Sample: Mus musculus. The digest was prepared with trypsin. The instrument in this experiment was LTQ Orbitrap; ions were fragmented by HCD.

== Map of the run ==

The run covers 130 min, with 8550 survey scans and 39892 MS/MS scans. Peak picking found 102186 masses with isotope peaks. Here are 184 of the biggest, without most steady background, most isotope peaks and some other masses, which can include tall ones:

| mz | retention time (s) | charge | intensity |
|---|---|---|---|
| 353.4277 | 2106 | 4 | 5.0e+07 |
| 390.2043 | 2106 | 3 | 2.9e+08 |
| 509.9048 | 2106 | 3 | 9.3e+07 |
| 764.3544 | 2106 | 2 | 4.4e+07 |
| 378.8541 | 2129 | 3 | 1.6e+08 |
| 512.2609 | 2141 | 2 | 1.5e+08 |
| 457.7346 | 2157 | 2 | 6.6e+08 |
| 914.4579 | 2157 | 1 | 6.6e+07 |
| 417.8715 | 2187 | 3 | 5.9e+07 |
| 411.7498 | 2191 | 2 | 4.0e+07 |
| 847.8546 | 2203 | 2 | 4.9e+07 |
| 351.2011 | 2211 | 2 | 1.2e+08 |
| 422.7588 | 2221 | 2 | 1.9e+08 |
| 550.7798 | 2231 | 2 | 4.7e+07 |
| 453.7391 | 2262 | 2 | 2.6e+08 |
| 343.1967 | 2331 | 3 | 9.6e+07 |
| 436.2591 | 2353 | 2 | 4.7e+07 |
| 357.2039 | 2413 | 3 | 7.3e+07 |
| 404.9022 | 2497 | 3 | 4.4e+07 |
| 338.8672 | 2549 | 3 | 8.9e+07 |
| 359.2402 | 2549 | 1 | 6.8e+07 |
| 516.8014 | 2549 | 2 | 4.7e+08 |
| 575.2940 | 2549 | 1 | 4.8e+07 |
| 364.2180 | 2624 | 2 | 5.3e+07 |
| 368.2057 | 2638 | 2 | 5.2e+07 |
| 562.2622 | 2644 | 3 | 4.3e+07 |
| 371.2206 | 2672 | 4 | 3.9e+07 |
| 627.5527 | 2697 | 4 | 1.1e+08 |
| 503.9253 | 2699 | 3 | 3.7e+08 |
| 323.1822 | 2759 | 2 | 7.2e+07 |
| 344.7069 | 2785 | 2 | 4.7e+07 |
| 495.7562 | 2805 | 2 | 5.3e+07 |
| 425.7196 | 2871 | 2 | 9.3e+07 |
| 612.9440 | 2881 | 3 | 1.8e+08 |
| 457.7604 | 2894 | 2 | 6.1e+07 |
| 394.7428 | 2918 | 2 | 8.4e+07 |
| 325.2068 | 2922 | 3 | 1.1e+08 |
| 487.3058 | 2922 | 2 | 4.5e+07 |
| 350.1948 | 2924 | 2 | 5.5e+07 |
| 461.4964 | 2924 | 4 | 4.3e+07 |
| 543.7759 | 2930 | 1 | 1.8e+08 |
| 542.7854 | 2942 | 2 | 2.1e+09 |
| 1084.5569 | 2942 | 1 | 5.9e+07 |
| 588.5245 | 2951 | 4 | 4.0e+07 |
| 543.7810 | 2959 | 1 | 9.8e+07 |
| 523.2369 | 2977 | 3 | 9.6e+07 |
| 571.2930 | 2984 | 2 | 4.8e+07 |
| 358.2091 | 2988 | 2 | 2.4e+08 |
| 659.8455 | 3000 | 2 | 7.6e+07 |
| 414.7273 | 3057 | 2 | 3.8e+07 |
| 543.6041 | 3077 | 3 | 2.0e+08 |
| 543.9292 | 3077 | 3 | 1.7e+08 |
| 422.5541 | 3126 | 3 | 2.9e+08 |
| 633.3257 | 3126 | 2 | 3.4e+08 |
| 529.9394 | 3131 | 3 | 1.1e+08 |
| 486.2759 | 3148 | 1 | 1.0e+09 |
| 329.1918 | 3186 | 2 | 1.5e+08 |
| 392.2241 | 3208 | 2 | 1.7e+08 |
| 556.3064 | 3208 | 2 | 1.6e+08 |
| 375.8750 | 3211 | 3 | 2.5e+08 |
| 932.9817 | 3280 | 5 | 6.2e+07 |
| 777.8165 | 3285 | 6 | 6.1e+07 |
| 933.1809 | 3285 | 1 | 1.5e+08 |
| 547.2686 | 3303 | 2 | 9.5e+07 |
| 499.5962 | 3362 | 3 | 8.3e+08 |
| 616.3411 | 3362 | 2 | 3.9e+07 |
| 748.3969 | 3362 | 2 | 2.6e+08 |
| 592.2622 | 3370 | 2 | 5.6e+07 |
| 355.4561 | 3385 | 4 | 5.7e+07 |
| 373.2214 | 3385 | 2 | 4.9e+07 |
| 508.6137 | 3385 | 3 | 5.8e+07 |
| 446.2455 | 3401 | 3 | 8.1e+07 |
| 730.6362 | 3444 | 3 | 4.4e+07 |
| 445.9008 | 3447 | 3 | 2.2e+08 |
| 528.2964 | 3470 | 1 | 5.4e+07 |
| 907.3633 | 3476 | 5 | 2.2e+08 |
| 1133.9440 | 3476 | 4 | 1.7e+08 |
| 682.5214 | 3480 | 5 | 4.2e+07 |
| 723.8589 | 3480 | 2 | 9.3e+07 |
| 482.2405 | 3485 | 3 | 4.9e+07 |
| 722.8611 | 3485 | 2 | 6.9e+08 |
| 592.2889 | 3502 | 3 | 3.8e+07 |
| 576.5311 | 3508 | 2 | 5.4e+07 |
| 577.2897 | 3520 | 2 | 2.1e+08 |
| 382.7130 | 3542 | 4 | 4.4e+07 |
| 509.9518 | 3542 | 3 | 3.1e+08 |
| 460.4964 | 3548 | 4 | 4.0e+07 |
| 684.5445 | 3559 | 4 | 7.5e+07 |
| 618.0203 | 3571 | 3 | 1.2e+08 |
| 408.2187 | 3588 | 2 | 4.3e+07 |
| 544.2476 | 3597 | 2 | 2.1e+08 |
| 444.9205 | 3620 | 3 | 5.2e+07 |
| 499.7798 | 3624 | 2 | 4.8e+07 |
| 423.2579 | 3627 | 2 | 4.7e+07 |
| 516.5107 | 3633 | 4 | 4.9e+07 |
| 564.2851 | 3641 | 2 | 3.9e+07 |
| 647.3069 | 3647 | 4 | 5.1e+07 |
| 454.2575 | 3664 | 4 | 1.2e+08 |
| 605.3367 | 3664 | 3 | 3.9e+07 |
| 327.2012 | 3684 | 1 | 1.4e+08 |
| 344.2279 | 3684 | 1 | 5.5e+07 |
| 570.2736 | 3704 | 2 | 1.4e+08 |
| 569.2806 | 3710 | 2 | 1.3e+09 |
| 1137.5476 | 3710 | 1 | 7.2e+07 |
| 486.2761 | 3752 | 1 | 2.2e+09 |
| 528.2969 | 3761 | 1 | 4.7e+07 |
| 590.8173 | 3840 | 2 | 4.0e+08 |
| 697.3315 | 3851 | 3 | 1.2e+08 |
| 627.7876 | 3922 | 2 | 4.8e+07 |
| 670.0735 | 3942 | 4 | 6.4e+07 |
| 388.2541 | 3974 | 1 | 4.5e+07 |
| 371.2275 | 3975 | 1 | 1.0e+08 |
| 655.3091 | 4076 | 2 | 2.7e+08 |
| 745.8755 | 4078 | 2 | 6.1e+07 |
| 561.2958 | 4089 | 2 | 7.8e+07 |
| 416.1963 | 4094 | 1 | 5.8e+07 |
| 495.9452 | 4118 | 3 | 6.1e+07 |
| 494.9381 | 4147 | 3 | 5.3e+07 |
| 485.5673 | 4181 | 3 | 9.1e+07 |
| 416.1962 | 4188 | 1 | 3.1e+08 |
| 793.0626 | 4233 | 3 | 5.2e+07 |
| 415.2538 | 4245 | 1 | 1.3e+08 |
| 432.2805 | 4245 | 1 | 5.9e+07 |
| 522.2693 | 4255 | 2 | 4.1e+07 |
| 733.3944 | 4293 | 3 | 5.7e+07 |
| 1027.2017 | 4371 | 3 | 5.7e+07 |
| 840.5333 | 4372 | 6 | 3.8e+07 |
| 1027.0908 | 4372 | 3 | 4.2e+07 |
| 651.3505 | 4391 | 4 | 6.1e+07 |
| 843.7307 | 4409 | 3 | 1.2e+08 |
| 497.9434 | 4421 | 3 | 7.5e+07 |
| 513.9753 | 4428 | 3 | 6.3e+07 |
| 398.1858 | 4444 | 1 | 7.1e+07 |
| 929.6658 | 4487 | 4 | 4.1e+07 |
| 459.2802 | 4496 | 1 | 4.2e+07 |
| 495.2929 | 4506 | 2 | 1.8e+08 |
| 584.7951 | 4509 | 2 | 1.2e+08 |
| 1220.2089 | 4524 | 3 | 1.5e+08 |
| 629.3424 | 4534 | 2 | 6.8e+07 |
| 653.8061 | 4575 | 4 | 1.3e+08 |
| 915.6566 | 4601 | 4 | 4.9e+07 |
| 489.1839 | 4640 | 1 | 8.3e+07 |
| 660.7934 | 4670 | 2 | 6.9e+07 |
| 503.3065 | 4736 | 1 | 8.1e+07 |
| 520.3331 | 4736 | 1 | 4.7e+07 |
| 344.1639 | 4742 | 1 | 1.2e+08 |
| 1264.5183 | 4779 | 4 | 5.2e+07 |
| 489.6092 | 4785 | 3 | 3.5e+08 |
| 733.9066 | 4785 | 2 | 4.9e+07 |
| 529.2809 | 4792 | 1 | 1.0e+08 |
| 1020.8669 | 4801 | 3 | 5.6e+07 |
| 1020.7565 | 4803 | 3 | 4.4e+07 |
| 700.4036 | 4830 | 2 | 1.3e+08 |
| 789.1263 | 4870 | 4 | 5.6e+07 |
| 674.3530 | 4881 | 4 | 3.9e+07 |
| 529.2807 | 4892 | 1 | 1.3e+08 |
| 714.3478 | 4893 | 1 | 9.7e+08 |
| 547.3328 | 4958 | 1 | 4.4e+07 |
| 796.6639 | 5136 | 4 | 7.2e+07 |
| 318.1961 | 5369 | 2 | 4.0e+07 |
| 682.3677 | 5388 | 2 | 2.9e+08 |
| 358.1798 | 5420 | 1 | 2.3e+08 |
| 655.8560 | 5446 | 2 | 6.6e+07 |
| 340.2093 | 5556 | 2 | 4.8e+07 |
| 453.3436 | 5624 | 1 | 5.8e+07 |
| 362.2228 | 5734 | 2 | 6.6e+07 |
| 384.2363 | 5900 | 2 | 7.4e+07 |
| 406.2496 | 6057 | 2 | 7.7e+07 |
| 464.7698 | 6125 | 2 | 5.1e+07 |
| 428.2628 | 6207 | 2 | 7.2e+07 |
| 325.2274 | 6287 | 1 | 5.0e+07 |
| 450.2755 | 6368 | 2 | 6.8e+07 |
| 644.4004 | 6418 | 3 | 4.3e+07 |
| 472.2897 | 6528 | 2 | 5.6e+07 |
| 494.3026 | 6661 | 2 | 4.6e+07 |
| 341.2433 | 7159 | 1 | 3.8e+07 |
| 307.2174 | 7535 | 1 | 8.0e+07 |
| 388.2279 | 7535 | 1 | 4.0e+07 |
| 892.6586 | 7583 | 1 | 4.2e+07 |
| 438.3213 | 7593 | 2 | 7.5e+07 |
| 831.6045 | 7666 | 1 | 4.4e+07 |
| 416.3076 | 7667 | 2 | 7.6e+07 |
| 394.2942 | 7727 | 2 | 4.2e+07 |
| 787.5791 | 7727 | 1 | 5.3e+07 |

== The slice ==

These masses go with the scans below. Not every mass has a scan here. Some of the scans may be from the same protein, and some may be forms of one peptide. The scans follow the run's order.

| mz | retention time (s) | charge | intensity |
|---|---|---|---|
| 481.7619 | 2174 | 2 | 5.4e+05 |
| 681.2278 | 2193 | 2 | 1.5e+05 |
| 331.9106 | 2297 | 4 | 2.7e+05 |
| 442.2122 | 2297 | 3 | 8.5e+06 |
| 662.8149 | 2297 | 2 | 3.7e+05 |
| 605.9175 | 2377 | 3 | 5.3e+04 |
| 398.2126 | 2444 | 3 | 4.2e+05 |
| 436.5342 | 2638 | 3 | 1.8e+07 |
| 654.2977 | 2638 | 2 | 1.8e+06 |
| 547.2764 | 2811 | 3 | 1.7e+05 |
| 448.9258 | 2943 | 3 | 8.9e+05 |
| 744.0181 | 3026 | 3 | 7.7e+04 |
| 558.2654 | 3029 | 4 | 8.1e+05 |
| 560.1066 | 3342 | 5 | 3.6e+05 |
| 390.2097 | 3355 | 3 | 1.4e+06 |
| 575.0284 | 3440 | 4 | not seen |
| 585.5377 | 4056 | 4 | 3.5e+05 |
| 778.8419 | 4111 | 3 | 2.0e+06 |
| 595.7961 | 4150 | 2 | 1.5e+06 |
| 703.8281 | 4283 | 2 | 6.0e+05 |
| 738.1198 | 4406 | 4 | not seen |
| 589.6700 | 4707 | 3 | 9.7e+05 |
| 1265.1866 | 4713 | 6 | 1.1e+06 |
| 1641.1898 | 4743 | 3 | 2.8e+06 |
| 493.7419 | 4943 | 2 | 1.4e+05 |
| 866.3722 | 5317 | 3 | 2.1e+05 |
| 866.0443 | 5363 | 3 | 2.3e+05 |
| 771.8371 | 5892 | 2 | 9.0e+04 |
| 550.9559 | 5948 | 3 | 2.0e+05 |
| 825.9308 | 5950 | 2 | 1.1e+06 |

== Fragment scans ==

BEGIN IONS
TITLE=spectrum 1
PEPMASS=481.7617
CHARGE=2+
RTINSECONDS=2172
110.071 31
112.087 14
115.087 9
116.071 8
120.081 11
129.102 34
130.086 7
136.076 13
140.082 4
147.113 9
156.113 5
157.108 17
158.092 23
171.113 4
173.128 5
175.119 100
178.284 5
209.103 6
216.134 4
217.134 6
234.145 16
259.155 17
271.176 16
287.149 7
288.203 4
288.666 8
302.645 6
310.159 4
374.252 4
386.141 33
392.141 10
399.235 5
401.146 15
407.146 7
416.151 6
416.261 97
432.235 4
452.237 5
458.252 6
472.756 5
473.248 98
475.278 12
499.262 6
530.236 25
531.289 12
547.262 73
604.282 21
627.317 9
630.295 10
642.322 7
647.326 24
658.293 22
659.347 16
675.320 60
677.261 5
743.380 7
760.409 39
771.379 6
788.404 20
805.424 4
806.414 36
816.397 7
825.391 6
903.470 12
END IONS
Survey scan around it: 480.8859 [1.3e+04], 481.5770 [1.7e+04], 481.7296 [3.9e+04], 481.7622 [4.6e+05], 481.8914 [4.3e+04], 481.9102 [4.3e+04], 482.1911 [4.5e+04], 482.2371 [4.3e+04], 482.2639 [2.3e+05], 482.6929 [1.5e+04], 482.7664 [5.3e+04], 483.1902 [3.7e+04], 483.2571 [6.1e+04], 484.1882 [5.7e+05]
What each peak is:
112.087,Imm-R-NH3
120.081,Imm-F
157.108,y1-H2O
158.092,y1-NH3
175.119,y1
271.176,y2-NH3
287.149,b2-NH3
288.203,y2
302.645,b5++
399.235,y4-NH3
416.261,y4
432.235,b3
472.756,precursor-H2O++
473.248,precursor-NH3++
530.236,b4-NH3
531.289,y5
547.262,b4
604.282,b5
642.322,y6-NH3
647.326,a6
658.293,b6-NH3
659.347,y6
675.320,b6
760.409,a7
771.379,b7-NH3
788.404,b7
806.414,y7
Peptide call: RFQDGAIR
Estimated confidence: 0.99
From: Nucleolar protein 6 (Nol6, Q8R5K4)

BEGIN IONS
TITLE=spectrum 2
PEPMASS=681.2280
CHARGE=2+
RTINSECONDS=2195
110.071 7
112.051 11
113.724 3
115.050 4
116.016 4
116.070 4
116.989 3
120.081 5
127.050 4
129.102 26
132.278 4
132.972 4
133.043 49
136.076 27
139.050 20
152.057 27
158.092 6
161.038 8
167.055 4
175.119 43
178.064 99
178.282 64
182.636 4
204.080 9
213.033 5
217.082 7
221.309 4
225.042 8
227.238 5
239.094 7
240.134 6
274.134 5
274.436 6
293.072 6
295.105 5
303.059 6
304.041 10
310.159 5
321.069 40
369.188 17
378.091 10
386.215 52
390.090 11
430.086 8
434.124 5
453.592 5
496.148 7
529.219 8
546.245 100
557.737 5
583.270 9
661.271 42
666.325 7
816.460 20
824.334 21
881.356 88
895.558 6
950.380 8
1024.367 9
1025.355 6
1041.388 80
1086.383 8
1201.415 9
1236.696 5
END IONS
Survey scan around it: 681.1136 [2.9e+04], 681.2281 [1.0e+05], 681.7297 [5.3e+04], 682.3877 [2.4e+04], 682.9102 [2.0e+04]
What each peak is:
133.043,a1
136.076,Imm-Y
158.092,y1-NH3
175.119,y1
293.072,a2
303.059,b2-H2O
321.069,b2
369.188,y3-NH3
378.091,internal C(+57.02)C(+57.02)G
386.215,y3
496.148,internal C(+57.02)GYD
529.219,y4-NH3
546.245,y4
661.271,y5
824.334,y6
881.356,y7
1024.367,y8-NH3
1041.388,y8
1201.415,y9
Peptide call: C(+57.02)C(+57.02)C(+57.02)GYDC(+57.02)PNR
Estimated confidence: 0.99
From: Histone-lysine N-methyltransferase SUV39H1 (Suv39h1, O54864)

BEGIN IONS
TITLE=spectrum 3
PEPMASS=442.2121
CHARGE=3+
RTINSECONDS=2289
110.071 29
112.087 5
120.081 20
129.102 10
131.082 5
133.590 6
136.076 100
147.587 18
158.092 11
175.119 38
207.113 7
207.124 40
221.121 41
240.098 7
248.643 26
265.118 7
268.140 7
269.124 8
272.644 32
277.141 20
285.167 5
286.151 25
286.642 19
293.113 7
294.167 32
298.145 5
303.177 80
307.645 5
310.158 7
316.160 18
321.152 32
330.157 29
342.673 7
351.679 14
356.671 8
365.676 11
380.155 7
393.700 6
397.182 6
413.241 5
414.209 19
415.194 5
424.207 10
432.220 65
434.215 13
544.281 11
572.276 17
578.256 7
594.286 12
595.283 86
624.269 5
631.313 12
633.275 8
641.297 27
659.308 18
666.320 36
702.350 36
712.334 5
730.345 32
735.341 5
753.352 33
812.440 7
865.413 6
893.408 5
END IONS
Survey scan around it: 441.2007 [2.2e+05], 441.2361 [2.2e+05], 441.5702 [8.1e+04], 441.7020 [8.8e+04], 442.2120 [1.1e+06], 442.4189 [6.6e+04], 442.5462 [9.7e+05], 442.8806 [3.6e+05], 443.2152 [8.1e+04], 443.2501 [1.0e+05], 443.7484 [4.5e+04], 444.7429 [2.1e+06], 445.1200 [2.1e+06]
What each peak is:
110.071,Imm-H
112.087,Imm-R-NH3
120.081,Imm-F
136.076,Imm-Y
147.587,b2++
158.092,y1-NH3
175.119,y1
221.121,b3++
265.118,internal YE-CO
277.141,b2-NH3
285.167,y2-H2O
286.151,y2-NH3
286.642,b4++
293.113,internal YE
294.167,b2
298.145,y4++
303.177,y2
321.152,b5-H2O++
330.157,b5++
356.671,b6-H2O++
365.676,b6++
413.241,a3
414.209,y3-H2O
415.194,y3-NH3
424.207,b3-NH3
432.220,y3
544.281,a4
572.276,b4
578.256,y4-NH3
594.286,y9++
595.283,y4
631.313,a5
641.297,b5-H2O
659.308,b5
666.320,y5
702.350,a6
712.334,b6-H2O
730.345,b6
735.341,y6-H2O
753.352,y6
865.413,a7
893.408,b7
Peptide call: HRFMSAYEQR
Estimated confidence: 0.99
From: Splicing factor 3A subunit 2 (Sf3a2, G3UVU2)

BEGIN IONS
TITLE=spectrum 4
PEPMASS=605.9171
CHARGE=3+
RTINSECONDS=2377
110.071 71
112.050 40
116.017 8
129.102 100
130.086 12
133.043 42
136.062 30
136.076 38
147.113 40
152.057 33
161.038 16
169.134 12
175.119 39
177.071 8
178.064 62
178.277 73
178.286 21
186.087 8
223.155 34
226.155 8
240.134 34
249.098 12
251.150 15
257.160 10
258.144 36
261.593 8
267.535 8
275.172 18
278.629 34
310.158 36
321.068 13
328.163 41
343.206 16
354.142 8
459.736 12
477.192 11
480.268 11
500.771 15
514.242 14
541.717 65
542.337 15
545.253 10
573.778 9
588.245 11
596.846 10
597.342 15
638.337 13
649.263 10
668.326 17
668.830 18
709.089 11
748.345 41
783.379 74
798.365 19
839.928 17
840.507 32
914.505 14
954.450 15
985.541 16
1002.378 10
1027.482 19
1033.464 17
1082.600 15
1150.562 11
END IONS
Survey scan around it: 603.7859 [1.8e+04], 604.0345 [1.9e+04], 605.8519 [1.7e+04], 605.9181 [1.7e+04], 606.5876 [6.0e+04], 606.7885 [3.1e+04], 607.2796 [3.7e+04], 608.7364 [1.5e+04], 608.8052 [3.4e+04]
What each peak is:
129.102,y1-H2O
130.086,y1-NH3
133.043,a1
136.076,Imm-Y
147.113,y1
257.160,y2-H2O
258.144,y2-NH3
275.172,y2
321.068,b2
500.771,y8++
668.326,y11++
668.830,y11++ isotope
748.345,y12++
840.507,y7
Peptide call: C(+57.02)C(+57.02)C(+57.02)GYDC(+57.02)PNRVVQK
Estimated confidence: 0.90
From: Histone-lysine N-methyltransferase SUV39H1 (Suv39h1, O54864)

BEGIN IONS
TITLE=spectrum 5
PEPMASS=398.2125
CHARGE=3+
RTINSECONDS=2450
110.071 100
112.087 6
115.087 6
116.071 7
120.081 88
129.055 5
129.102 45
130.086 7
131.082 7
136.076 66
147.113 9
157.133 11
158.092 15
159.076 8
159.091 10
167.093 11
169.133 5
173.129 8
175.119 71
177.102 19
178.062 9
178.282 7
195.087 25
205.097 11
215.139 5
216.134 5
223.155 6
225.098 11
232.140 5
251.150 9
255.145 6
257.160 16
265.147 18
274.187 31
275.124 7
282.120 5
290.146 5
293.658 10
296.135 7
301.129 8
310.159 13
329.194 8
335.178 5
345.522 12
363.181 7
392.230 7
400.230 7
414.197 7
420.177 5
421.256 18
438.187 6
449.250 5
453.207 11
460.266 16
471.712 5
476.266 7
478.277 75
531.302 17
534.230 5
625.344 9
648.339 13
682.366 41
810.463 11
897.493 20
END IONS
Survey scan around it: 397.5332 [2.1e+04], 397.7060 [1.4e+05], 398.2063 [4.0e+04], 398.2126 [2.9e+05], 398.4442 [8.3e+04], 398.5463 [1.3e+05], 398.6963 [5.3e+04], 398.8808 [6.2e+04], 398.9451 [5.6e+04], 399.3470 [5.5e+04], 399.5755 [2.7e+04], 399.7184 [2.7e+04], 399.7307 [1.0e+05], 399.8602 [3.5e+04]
What each peak is:
110.071,Imm-H
112.087,Imm-R-NH3
120.081,Imm-F
131.082,a2
158.092,y1-NH3
159.076,b2
167.093,internal GH-CO
175.119,y1
177.102,internal GF-CO
195.087,internal GH
205.097,internal GF
216.134,internal SK
225.098,internal HS
257.160,y2-NH3
274.187,y2
282.120,internal GHS
296.135,b3
345.522,y9+++
421.256,y3
449.250,y8++
460.266,y4-H2O
478.277,y4
625.344,y5
682.366,y6
810.463,y7
897.493,y8
Peptide call: TGHSKGFGFVR
Estimated confidence: 0.99
From: TAR DNA-binding protein 43 (Tardbp, Q921F2)

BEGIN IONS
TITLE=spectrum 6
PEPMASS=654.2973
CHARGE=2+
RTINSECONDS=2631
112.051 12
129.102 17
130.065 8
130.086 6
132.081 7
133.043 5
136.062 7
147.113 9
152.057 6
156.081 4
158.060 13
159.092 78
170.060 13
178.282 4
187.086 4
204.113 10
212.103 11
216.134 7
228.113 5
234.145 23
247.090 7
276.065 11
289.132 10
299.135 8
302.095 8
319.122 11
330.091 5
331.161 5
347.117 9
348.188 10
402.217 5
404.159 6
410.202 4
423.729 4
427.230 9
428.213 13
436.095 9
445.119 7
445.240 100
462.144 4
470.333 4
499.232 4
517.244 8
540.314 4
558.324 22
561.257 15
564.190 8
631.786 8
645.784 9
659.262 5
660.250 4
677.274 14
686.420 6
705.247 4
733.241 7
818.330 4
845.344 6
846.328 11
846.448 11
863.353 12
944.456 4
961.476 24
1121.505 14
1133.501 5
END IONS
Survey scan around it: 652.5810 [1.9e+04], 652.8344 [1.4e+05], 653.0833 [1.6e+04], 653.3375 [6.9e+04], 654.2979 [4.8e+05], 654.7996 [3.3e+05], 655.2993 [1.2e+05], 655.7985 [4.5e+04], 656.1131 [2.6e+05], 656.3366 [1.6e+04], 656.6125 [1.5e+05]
What each peak is:
129.102,y1-H2O
130.086,y1-NH3
133.043,Imm-C(cam)
147.113,y1
159.092,Imm-W
212.103,internal PN
216.134,y2-H2O
234.145,y2
276.065,internal C(+57.02)D
289.132,internal C(+57.02)K
299.135,internal PNS
319.122,a2
331.161,y3-NH3
347.117,b2
348.188,y3
402.217,internal C(+57.02)KL
404.159,internal DC(+57.02)K
423.729,y7++
427.230,y4-H2O
428.213,y4-NH3
436.095,internal C(+57.02)DC(+57.02)
445.240,y4
462.144,b3
517.244,internal DC(+57.02)KL
540.314,y5-H2O
558.324,y5
561.257,y9++
564.190,internal C(+57.02)DC(+57.02)K
645.784,precursor-NH3++
686.420,y6
733.241,b5-NH3
845.344,b6-H2O
846.328,b6-NH3
846.448,y7
863.353,b6
944.456,y8-NH3
961.476,y8
1121.505,y9
Peptide call: WC(+57.02)DC(+57.02)KLPNSK
Estimated confidence: 0.99
From: TAR DNA-binding protein 43 (Tardbp, Q921F2)

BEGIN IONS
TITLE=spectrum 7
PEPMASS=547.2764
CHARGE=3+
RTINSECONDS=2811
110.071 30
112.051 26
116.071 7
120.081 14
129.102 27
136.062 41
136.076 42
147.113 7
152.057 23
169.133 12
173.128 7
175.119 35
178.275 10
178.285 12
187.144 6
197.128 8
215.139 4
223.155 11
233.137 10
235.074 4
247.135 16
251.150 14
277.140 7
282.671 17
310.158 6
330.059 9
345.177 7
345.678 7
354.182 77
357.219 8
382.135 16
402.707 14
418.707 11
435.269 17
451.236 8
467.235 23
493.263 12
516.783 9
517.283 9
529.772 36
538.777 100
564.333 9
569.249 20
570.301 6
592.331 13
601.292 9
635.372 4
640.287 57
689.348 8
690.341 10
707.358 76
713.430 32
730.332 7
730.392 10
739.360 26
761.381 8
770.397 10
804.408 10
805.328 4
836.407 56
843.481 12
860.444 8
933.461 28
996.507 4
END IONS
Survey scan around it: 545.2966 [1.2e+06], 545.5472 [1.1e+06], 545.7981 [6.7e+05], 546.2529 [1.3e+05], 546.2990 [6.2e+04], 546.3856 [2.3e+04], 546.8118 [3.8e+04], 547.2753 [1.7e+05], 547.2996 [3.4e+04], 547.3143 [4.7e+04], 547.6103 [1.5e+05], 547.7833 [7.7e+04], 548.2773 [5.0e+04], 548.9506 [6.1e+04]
What each peak is:
110.071,Imm-H
120.081,Imm-F
169.133,internal PV-CO
175.119,y1
197.128,internal PV
247.135,b4++
277.140,b2-NH3
345.177,b6-H2O++
354.182,b6++
402.707,b7++
418.707,y7++
451.236,b8++
467.235,y8++
493.263,b4
564.333,a5
569.249,y4
592.331,b5
601.292,y11-NH3++
640.287,y5
689.348,b6-H2O
707.358,b6
739.360,y6
804.408,b7
836.407,y7
933.461,y8
Peptide call: HRQAVDPPVASFC(+57.02)R
Estimated confidence: 0.99
From: Nucleolar protein 6 (Nol6, Q8R5K4)

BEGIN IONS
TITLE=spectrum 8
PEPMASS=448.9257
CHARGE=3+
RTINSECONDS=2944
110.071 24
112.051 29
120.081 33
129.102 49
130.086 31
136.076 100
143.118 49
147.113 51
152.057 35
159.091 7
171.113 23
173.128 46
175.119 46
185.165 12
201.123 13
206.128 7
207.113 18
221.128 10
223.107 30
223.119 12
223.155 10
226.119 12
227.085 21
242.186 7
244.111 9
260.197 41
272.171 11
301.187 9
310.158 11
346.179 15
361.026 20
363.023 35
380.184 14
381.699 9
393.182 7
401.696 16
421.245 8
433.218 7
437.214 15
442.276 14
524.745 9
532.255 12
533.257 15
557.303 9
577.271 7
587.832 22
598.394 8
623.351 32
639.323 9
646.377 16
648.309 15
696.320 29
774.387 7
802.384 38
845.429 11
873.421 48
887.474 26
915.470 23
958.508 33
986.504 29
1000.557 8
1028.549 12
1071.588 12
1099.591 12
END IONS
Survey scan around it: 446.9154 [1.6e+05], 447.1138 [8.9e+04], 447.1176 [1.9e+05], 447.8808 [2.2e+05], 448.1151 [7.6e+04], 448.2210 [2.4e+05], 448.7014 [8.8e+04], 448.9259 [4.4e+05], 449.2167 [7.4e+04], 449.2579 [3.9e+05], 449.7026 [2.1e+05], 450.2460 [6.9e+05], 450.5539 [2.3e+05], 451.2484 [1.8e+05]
What each peak is:
129.102,y1-H2O
130.086,y1-NH3
136.076,Imm-Y
143.118,a2
147.113,y1
171.113,b2
242.186,y2-H2O
260.197,y2
442.276,y7++
577.271,internal YQRE
587.832,y9++
598.394,y5
623.351,y10++
Peptide call: VAYQREPQILK
Estimated confidence: 0.99
From: Nucleolar protein 6 (Nol6, Q8R5K4)

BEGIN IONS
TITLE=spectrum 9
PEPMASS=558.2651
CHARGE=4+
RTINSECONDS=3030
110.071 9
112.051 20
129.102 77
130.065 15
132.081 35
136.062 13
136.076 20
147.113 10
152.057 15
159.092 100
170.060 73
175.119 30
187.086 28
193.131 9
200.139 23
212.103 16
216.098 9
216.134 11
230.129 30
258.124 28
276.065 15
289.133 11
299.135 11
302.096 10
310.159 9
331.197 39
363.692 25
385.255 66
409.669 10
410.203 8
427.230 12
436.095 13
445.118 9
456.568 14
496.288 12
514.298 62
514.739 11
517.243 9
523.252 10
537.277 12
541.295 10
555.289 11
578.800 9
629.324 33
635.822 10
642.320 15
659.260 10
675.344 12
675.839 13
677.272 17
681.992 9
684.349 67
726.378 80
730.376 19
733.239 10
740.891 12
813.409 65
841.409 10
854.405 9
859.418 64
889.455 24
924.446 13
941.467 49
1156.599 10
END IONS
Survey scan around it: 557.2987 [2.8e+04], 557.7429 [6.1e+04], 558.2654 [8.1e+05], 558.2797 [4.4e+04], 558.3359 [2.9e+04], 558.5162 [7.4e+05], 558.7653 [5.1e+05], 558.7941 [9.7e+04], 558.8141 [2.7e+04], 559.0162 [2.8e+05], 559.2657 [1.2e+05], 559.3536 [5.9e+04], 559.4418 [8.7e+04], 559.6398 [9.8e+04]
What each peak is:
159.092,Imm-W
175.119,y1
193.131,y3++
212.103,internal PN
216.098,internal QS
216.134,internal SK
276.065,internal C(+57.02)D
289.133,internal C(+57.02)K
299.135,internal PNS
363.692,y6++
385.255,y3
427.230,internal PNSK
436.095,internal C(+57.02)DC(+57.02)
456.568,y12+++
496.288,y4-H2O
514.298,y4
517.243,internal DC(+57.02)KL
555.289,internal PNSKQ
578.800,y10++
629.324,y5
635.822,y11++
642.320,internal PNSKQS
675.344,y12-H2O++
675.839,y12-NH3++
681.992,y17+++
684.349,y12++
726.378,y6
733.239,b5-NH3
740.891,y13++
813.409,y7
924.446,y8-NH3
941.467,y8
1156.599,y10
Peptide call: WC(+57.02)DC(+57.02)KLPNSKQSPDEPLR
Estimated confidence: 0.99
From: TAR DNA-binding protein 43 (Tardbp, Q921F2)

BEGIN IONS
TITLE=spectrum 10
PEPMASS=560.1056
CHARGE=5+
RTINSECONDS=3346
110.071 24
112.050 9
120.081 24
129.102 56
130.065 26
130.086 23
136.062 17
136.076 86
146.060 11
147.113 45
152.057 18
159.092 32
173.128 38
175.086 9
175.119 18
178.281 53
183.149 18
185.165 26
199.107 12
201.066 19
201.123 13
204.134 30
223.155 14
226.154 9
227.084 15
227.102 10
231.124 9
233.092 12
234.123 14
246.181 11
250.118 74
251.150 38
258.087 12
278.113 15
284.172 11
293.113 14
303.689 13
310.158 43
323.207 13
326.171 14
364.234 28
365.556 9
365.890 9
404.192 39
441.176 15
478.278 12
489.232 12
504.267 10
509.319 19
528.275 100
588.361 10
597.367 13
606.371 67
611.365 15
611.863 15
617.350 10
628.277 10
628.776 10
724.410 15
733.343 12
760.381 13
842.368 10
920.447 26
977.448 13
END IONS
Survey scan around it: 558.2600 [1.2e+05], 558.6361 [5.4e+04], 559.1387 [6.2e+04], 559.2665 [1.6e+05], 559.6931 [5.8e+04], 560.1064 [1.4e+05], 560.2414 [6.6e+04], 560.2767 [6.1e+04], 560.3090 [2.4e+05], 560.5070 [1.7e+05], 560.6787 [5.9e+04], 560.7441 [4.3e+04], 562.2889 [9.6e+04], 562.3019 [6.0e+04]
What each peak is:
110.071,Imm-H
129.102,y1-H2O
130.086,y1-NH3
147.113,y1
159.092,Imm-W
223.155,a2
251.150,b2
284.172,y2
303.689,y5++
323.207,internal PPK
326.171,internal VPE
364.234,b3
509.319,y4
606.371,y5
611.365,b11++
611.863,b11++ isotope
724.410,b13++
Peptide call: LHLLAHSRPPVPEWSINQDPPKHK
Estimated confidence: 0.90
From: Nucleolar protein 6 (Nol6, Q8R5K4)

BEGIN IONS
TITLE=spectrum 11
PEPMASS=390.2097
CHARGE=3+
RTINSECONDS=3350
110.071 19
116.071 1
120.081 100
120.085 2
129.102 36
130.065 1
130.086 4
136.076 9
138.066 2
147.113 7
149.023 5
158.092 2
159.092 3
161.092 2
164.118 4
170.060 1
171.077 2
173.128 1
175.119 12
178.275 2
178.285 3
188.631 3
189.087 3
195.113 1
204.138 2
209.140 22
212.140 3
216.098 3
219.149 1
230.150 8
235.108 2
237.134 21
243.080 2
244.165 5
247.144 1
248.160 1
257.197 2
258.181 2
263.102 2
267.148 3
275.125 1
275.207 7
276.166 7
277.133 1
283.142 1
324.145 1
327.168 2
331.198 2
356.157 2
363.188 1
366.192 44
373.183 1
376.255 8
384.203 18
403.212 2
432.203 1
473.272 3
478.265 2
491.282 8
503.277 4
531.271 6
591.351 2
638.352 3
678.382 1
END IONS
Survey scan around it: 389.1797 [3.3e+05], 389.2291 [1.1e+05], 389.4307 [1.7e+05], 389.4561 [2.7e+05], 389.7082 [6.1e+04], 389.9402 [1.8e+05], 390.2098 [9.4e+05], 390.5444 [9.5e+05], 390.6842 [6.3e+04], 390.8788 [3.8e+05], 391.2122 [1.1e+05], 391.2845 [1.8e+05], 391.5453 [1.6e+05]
What each peak is:
110.071,Imm-H
120.081,Imm-F
129.102,y1-H2O
130.086,y1-NH3
147.113,y1
188.631,y3++
209.140,a2
212.140,internal TK-H2O
219.149,internal VF-CO
230.150,internal TK
235.108,internal FD-CO
237.134,b2
247.144,internal VF
257.197,y2-H2O
258.181,y2-NH3
263.102,internal FD
275.207,y2
366.192,b3-H2O
376.255,y3
384.203,b3
473.272,y4-H2O
491.282,y4
503.277,a4
531.271,b4
638.352,y5
Peptide call: HVFFFDTKK
Estimated confidence: 0.99
From: Probable U3 small nucleolar RNA-associated protein 11 (Utp11, Q9CZJ1)

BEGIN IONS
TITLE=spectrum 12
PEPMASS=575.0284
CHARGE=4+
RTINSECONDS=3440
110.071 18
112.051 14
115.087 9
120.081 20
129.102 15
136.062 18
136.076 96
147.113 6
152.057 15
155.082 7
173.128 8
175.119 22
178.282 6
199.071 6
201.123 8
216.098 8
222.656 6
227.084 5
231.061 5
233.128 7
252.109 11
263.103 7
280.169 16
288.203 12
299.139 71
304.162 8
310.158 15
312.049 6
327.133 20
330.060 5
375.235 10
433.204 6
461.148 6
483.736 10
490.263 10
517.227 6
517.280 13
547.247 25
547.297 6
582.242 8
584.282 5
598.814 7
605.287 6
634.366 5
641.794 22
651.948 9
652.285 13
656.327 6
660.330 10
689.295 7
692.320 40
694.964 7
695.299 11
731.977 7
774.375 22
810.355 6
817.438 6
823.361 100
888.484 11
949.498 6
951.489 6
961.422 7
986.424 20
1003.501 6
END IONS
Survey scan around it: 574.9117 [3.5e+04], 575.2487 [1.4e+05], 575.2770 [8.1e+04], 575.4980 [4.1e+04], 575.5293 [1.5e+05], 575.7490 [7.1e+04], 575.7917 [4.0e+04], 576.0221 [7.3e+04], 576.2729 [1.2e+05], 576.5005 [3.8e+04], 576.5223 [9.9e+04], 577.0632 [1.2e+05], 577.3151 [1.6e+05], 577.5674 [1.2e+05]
What each peak is:
110.071,Imm-H
175.119,y1
252.109,b2
304.162,y2
433.204,y3
547.247,y4
582.242,b5
584.282,b10++
641.794,b11++
660.330,y5
774.375,y6
810.355,b7
Peptide call: HNWSGLDKQTDIQNLNEER
Estimated confidence: 0.99
From: GATOR2 complex protein MIOS (Mios, Q8VE19)

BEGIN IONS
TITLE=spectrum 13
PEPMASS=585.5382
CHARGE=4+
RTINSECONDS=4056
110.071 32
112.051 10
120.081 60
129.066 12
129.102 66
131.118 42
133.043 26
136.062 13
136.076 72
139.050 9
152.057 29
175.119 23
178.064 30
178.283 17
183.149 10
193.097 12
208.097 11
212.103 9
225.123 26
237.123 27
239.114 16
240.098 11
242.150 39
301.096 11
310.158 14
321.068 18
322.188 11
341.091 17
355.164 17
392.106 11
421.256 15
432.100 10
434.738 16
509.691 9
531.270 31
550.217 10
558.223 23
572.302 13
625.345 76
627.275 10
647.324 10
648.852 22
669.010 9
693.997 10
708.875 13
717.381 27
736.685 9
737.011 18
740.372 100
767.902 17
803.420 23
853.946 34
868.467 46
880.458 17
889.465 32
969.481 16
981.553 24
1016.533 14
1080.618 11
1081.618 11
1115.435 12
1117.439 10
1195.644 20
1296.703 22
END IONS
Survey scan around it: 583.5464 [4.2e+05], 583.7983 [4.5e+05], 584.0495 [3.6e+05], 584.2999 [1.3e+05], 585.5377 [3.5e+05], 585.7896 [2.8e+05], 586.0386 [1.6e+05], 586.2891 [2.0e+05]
What each peak is:
110.071,Imm-H
120.081,Imm-F
133.043,Imm-C(cam)
175.119,y1
225.123,b2-NH3
239.114,internal TH
242.150,b2
321.068,internal C(+57.02)C(+57.02)
322.188,y2
392.106,internal C(+57.02)C(+57.02)A
421.256,y3
434.738,y7++
625.345,y5
648.852,y11++
717.381,y12++
740.372,y6
767.902,y13++
803.420,y14++
853.946,y15++
868.467,y7
880.458,y16-H2O++
889.465,y16++
969.481,y17++
981.553,y8
1080.618,y9
1081.618,y9 isotope
1195.644,y10
1296.703,y11
Peptide call: LQC(+57.02)C(+57.02)ATATHTDVLKDGFVFR
Estimated confidence: 0.99
From: Nucleolar protein 6 (Nol6, Q8R5K4)

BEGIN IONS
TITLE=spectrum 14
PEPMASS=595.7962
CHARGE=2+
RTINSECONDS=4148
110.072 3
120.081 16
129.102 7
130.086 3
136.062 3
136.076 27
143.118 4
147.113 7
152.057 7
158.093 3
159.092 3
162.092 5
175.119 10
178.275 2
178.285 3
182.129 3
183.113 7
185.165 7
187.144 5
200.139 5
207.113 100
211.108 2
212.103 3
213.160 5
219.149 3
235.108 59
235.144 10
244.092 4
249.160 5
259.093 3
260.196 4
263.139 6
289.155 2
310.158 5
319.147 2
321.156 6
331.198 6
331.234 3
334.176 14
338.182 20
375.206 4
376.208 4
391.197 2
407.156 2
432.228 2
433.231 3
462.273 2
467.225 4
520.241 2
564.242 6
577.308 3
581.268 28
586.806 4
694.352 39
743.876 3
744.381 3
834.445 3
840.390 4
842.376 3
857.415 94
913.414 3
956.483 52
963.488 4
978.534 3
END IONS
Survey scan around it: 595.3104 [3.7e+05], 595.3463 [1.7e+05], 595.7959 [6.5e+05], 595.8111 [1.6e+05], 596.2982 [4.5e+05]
What each peak is:
120.081,Imm-F
136.076,Imm-Y
158.093,y1-NH3
175.119,y1
207.113,a2
235.108,b2
235.144,internal VY-CO
244.092,internal NE
263.139,internal VY
321.156,y2-NH3
334.176,b3
338.182,y2
391.197,internal YIN
407.156,internal NEY
467.225,y3
520.241,internal YINE
564.242,y4-NH3
581.268,y4
694.352,y5
840.390,y6-NH3
857.415,y6
956.483,y7
Peptide call: SFVYINEYR
Estimated confidence: 0.99
From: Histone-lysine N-methyltransferase SUV39H1 (Suv39h1, O54864)

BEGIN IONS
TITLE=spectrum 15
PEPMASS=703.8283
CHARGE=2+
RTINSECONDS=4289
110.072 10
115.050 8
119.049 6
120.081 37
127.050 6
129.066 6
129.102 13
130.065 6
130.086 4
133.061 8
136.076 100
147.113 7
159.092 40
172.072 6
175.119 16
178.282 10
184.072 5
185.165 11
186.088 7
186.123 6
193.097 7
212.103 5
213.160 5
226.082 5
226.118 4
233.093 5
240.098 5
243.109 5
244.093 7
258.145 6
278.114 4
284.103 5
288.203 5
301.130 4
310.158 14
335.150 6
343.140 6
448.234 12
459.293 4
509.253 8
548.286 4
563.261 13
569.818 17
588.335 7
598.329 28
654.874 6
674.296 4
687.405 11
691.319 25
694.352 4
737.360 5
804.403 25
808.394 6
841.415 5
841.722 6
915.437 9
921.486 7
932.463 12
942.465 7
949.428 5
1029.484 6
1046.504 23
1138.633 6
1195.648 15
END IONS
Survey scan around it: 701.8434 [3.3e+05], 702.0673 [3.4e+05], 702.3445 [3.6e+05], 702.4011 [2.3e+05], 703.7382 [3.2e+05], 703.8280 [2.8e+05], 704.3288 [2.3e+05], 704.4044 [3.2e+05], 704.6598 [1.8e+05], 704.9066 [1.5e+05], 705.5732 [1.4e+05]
What each peak is:
159.092,Imm-W
175.119,y1
335.150,y2
343.140,b3-H2O
448.234,y3
563.261,y4
674.296,y5-NH3
691.319,y5
804.403,y6
915.437,y7-NH3
932.463,y7
1029.484,y8-NH3
1046.504,y8
Peptide call: SSWNQLQDLC(+57.02)R
Estimated confidence: 0.99
From: Histone-lysine N-methyltransferase SUV39H1 (Suv39h1, O54864)

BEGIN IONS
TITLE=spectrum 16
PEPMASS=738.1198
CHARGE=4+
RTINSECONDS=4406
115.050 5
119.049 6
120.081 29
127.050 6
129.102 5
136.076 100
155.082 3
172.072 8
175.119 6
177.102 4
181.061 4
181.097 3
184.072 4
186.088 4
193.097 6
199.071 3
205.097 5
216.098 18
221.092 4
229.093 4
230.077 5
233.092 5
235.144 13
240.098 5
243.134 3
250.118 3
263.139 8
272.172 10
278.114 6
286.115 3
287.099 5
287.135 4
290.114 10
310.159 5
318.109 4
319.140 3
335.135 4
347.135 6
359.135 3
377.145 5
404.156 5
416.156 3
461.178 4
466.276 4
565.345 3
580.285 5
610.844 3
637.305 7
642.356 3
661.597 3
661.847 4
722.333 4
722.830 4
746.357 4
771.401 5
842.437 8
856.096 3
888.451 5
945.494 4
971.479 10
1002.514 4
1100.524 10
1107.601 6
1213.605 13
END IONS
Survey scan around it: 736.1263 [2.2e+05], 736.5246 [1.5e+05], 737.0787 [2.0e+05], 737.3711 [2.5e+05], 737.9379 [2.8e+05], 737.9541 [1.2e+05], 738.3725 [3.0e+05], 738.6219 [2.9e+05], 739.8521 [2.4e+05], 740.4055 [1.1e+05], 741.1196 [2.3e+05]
What each peak is:
120.081,Imm-F
136.076,Imm-Y
175.119,y1
199.071,b2-NH3
216.098,b2
287.135,b3
466.276,y3
565.345,y4
610.844,y8++
856.096,y20+++
888.451,y21+++
1107.601,y7
Peptide call: SQAPPTFYHGASQELDLSTK(+226.08)VYKR
Estimated confidence: 0.40
From: Zinc finger protein 652 (Znf652, Q5DU09), if the peptide is right

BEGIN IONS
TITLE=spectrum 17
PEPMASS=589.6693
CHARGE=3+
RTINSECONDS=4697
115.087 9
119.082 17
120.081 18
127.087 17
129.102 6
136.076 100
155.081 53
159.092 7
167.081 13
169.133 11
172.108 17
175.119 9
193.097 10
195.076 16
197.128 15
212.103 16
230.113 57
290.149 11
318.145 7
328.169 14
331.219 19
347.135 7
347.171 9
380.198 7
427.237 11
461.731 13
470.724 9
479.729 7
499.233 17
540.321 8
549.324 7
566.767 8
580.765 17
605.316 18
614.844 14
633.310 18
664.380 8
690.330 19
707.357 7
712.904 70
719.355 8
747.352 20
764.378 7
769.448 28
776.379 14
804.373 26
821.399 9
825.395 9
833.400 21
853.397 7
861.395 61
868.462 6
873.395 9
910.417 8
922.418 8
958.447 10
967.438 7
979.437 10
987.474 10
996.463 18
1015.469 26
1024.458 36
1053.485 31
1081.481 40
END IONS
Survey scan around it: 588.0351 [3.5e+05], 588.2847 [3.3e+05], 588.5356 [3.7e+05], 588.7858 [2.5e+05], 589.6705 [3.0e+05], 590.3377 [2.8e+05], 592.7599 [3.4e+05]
What each peak is:
175.119,y1
212.103,b2-H2O
230.113,b2
328.169,internal PVM
331.219,y2
427.237,internal PVMV
540.321,y9-H2O++
549.324,y9++
614.844,y10++
664.380,y11++
712.904,y12++
769.448,y13++
868.462,y7-NH3
Peptide call: TQLPVMVIITPQDRR
Estimated confidence: 0.99
From: Nucleolar protein 6 (Nol6, Q8R5K4)

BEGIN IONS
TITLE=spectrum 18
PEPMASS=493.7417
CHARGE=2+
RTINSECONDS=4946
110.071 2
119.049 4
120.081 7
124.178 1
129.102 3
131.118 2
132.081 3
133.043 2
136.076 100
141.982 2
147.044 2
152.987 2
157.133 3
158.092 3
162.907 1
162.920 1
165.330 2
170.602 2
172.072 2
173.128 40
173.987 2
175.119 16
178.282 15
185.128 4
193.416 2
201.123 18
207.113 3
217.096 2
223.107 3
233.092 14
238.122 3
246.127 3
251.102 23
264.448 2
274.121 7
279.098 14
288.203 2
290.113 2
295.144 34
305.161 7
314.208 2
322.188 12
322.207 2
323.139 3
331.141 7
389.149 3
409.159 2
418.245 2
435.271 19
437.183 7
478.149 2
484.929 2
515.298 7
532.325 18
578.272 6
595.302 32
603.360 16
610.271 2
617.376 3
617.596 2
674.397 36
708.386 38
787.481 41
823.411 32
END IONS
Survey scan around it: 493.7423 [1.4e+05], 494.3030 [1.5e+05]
What each peak is:
120.081,Imm-F
133.043,Imm-C(cam)
136.076,Imm-Y
158.092,y1-NH3
175.119,y1
246.127,internal LC(+57.02)-CO
251.102,a2
274.121,internal LC(+57.02)
279.098,b2
305.161,y2-NH3
322.188,y2
389.149,internal DLC(+57.02)
418.245,y3-NH3
435.271,y3
578.272,y4-NH3
595.302,y4
708.386,y5
823.411,y6
Peptide call: YDLC(+57.02)IFR
Estimated confidence: 0.99
From: Histone-lysine N-methyltransferase SUV39H1 (Suv39h1, O54864)
Probable second peptide in the scan: SIIAAPFLR (2+, m/z 494.30): b2 201.123, y2 288.203, b3 314.208, y4 532.325, y5 603.360, y6 674.397, y7 787.481

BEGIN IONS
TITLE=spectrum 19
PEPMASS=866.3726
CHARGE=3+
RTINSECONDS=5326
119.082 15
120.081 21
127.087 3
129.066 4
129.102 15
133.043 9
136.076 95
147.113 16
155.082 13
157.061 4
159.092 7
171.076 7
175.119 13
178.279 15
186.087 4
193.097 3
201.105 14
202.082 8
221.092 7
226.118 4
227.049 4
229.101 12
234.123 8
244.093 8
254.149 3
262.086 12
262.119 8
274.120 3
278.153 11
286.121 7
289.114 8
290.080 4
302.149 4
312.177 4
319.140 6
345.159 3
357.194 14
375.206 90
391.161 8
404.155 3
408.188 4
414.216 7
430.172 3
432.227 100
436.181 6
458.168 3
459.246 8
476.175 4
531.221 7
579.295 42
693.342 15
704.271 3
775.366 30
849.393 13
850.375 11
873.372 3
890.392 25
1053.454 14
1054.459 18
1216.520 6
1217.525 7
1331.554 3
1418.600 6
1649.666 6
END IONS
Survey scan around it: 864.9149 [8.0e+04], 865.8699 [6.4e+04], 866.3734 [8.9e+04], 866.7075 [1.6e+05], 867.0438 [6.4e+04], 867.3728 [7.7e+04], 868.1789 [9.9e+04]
What each peak is:
120.081,Imm-F
133.043,Imm-C(cam)
136.076,Imm-Y
175.119,y1
262.086,b2
312.177,y2
345.159,internal ALC(+57.02)
391.161,internal ENF
436.181,internal ASNY
459.246,y3
775.366,y6
873.372,y7-NH3
890.392,y7
1053.454,y8
1054.459,y8 isotope
1216.520,y9
1217.525,y9 isotope
Peptide call: TC(+57.02)ENFLALC(+57.02)ASNYYN(+0.98)GC(+57.02)VFHR
Estimated confidence: 0.90
From: Peptidyl-prolyl cis-trans isomerase-like 3 (Ppil3, Q9D6L8)

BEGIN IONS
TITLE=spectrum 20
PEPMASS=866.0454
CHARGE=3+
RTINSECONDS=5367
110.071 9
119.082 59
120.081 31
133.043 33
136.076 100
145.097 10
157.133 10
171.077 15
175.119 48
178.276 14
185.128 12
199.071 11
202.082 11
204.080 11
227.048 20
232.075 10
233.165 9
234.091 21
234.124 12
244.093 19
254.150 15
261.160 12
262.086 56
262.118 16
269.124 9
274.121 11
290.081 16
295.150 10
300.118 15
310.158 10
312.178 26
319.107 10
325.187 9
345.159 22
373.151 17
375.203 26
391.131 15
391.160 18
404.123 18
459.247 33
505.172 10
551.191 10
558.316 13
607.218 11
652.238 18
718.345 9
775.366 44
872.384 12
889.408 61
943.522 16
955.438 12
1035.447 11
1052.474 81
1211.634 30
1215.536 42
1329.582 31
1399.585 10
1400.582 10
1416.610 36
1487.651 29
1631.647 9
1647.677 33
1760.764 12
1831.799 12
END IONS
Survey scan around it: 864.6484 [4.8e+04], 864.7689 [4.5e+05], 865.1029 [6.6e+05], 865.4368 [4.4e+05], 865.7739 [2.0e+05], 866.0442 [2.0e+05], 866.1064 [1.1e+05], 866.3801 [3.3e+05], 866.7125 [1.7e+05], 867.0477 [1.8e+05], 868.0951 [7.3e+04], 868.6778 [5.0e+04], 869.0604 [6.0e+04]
Against scan 19, the neutral mass is about 0.98 Da lighter. Shared peaks include that scan's b2, y1, y2, y3 and y6. Moved by the same mass: scan 19's y7 to 889.408, y8 to 1052.474, y9 to 1215.536.
What each peak is:
110.071,Imm-H
120.081,Imm-F
133.043,Imm-C(cam)
136.076,Imm-Y
157.133,internal LA-CO
175.119,y1
185.128,internal LA
202.082,internal SN
204.080,internal C(+57.02)A-CO
232.075,internal C(+57.02)A
233.165,internal FL-CO
234.091,a2
234.124,internal NF-CO
244.093,internal EN
261.160,internal FL
262.086,b2
262.118,internal NF
274.121,internal LC(+57.02)
290.081,internal C(+57.02)E
295.150,y2-NH3
312.178,y2
319.107,internal C(+57.02)AS
345.159,internal ALC(+57.02)
373.151,internal ENF-H2O
375.203,internal NFL
391.131,b3
391.160,internal ENF
404.123,internal C(+57.02)EN
459.247,y3
505.172,b4
551.191,internal C(+57.02)ENF
558.316,y4
652.238,b5
718.345,y5
775.366,y6
872.384,y7-NH3
889.408,y7
1035.447,y8-NH3
1052.474,y8
1215.536,y9
1329.582,y10
1399.585,y11-NH3
1400.582,y11-NH3 isotope
1416.610,y11
1487.651,y12
1647.677,y13
1760.764,y14
1831.799,y15
Peptide call: TC(+57.02)ENFLALC(+57.02)ASNYYNGC(+57.02)VFHR
Estimated confidence: 0.99
From: Peptidyl-prolyl cis-trans isomerase-like 3 (Ppil3, Q9D6L8)

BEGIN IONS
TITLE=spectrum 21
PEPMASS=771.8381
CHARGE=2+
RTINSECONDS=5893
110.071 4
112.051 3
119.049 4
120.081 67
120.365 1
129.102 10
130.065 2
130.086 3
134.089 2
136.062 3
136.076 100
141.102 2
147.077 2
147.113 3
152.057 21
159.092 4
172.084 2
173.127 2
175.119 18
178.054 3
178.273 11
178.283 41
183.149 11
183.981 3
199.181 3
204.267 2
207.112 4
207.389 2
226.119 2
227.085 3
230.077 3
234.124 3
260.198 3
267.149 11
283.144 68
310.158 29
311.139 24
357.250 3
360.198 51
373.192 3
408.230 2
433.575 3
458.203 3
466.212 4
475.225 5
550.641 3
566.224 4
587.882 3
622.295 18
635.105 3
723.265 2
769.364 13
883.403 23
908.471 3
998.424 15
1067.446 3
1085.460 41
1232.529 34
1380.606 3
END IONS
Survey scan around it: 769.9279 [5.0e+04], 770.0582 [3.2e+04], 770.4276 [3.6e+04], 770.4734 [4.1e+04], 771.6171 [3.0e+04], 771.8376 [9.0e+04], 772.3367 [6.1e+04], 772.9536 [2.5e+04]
What each peak is:
120.081,Imm-F
136.076,Imm-Y
175.119,y1
230.077,internal DN
283.144,a2
311.139,b2
360.198,y3
458.203,b3
475.225,y4
622.295,y5
769.364,y6
883.403,y7
998.424,y8
1067.446,y9-H2O
1085.460,y9
1232.529,y10
Peptide call: YFFSDNFFDGQR
Estimated confidence: 0.99
From: Protein salvador homolog 1 (Sav1, Q8VEB2)

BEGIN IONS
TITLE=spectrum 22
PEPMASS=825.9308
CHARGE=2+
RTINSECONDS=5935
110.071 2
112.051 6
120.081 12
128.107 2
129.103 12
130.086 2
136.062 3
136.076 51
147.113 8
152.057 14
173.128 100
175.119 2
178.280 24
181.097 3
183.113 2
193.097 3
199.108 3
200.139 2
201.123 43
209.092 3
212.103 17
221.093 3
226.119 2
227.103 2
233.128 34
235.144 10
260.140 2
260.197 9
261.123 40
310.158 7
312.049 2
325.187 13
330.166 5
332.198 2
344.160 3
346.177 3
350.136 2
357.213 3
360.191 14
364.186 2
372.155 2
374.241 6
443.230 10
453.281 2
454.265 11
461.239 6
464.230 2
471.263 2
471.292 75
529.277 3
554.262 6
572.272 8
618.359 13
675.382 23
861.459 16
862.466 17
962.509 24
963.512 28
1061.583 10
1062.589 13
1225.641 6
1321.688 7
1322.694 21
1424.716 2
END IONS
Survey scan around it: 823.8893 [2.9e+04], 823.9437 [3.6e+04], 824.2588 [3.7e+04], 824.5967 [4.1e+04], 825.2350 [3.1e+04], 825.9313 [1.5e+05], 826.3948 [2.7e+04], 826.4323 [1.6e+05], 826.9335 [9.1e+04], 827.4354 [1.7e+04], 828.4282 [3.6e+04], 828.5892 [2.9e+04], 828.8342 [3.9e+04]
What each peak is:
120.081,Imm-F
129.103,y1-H2O
130.086,y1-NH3
136.076,Imm-Y
147.113,y1
173.128,a2
183.113,b2-H2O
199.108,internal EP-CO
201.123,b2
209.092,internal EP-H2O
212.103,internal PN
227.103,internal EP
233.128,internal PY-CO
260.197,y2
261.123,internal PY
325.187,internal PNL
330.166,b3
346.177,internal YVT-H2O
357.213,y3-NH3
360.191,internal PYV
364.186,internal YVT
374.241,y3
453.281,y4-H2O
454.265,y4-NH3
461.239,internal PYVT
471.292,y4
572.272,b5-H2O
618.359,y5
675.382,y6
861.459,y7
862.466,y7 isotope
962.509,y8
963.512,y8 isotope
1061.583,y9
1062.589,y9 isotope
1321.688,y11
Peptide call: TVEPYVTWGFPNLK
Estimated confidence: 0.99
From: Large ribosomal subunit protein uL30-like 1 (Rpl7l1, Q9D8M4)

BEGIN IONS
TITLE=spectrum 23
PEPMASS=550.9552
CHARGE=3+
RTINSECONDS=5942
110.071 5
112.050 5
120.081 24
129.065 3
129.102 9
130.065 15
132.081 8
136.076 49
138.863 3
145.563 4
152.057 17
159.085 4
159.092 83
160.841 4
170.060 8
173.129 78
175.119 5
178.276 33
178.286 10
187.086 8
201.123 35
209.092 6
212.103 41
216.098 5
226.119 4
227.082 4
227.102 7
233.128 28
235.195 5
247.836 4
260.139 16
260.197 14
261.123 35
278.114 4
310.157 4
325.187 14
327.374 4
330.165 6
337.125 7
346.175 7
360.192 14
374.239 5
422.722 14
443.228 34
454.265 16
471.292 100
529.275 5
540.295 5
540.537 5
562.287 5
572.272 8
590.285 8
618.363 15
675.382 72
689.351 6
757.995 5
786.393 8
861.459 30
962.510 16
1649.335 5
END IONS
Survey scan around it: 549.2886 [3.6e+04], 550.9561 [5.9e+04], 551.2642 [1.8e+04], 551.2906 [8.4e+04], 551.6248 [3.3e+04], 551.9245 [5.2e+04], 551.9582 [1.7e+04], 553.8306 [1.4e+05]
Same neutral mass as scan 22, in a different charge state and at about the same time. Recurring here: that scan's b3, y2, y3, y4, y5, y6, y7 and y8.
What each peak is:
120.081,Imm-F
129.102,y1-H2O
136.076,Imm-Y
159.092,Imm-W
173.129,a2
201.123,b2
209.092,internal EP-H2O
212.103,internal PN
227.102,internal EP
233.128,internal PY-CO
260.197,y2
261.123,internal PY
325.187,internal PNL
330.165,b3
360.192,internal PYV
374.239,y3
422.722,y7-NH3++
454.265,y4-NH3
471.292,y4
562.287,a5
572.272,b5-H2O
590.285,b5
618.363,y5
675.382,y6
689.351,b6
861.459,y7
962.510,y8
Peptide call: TVEPYVTWGFPNLK
Estimated confidence: 0.99
From: Large ribosomal subunit protein uL30-like 1 (Rpl7l1, Q9D8M4)

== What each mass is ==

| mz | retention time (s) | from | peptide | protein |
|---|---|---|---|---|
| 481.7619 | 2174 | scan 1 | RFQDGAIR | Nol6 |
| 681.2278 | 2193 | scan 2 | C(+57.02)C(+57.02)C(+57.02)GYDC(+57.02)PNR | Suv39h1 |
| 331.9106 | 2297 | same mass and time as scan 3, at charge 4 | HRFMSAYEQR | Sf3a2 |
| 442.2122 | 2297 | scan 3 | HRFMSAYEQR | Sf3a2 |
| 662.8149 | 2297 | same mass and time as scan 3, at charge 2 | HRFMSAYEQR | Sf3a2 |
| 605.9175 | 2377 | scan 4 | C(+57.02)C(+57.02)C(+57.02)GYDC(+57.02)PNRVVQK | Suv39h1 |
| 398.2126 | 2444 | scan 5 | TGHSKGFGFVR | Tardbp |
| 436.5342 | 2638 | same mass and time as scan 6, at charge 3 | WC(+57.02)DC(+57.02)KLPNSK | Tardbp |
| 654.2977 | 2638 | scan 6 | WC(+57.02)DC(+57.02)KLPNSK | Tardbp |
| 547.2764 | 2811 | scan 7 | HRQAVDPPVASFC(+57.02)R | Nol6 |
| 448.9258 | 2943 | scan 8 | VAYQREPQILK | Nol6 |
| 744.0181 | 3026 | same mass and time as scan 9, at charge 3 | WC(+57.02)DC(+57.02)KLPNSKQSPDEPLR | Tardbp |
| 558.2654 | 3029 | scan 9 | WC(+57.02)DC(+57.02)KLPNSKQSPDEPLR | Tardbp |
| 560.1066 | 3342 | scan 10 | LHLLAHSRPPVPEWSINQDPPKHK | Nol6 |
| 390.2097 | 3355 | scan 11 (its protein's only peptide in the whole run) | HVFFFDTKK | Utp11 (rests on one peptide) |
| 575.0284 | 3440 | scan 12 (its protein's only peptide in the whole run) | HNWSGLDKQTDIQNLNEER | Mios (rests on one peptide) |
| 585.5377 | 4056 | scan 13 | LQC(+57.02)C(+57.02)ATATHTDVLKDGFVFR | Nol6 |
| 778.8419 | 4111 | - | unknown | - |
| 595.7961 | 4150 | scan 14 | SFVYINEYR | Suv39h1 |
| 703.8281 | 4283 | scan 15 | SSWNQLQDLC(+57.02)R | Suv39h1 |
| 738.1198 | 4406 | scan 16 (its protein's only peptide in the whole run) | SQAPPTFYHGASQELDLSTK(+226.08)VYKR (only a guess) | Znf652, if the peptide is right (rests on one peptide) |
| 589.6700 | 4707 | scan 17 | TQLPVMVIITPQDRR | Nol6 |
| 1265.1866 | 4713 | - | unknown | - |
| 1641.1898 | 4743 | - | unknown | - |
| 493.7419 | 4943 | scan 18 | YDLC(+57.02)IFR | Suv39h1 |
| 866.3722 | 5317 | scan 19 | TC(+57.02)ENFLALC(+57.02)ASNYYN(+0.98)GC(+57.02)VFHR | Ppil3 |
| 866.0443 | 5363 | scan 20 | TC(+57.02)ENFLALC(+57.02)ASNYYNGC(+57.02)VFHR | Ppil3 |
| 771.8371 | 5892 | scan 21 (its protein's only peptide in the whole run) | YFFSDNFFDGQR | Sav1 (rests on one peptide) |
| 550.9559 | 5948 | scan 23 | TVEPYVTWGFPNLK | Rpl7l1 |
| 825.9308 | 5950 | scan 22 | TVEPYVTWGFPNLK | Rpl7l1 |

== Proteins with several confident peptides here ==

- Scans 1, 7, 8, 10, 13 and 17: 6 peptides of Nucleolar protein 6 (Nol6, Q8R5K4). These scans cover residues 528-551, 597-604, 781-800, 803-813, 948-962 and 1028-1041 of its 1152 residues.
- Scans 2, 4, 14, 15 and 18: 5 peptides of Histone-lysine N-methyltransferase SUV39H1 (Suv39h1, O54864). These scans cover residues 14-24, 159-167, 226-239 and 243-249 of its 412 residues.
- Scans 5, 6 and 9: 3 peptides of TAR DNA-binding protein 43 (Tardbp, Q921F2). These scans cover residues 141-151 and 172-189 of its 414 residues.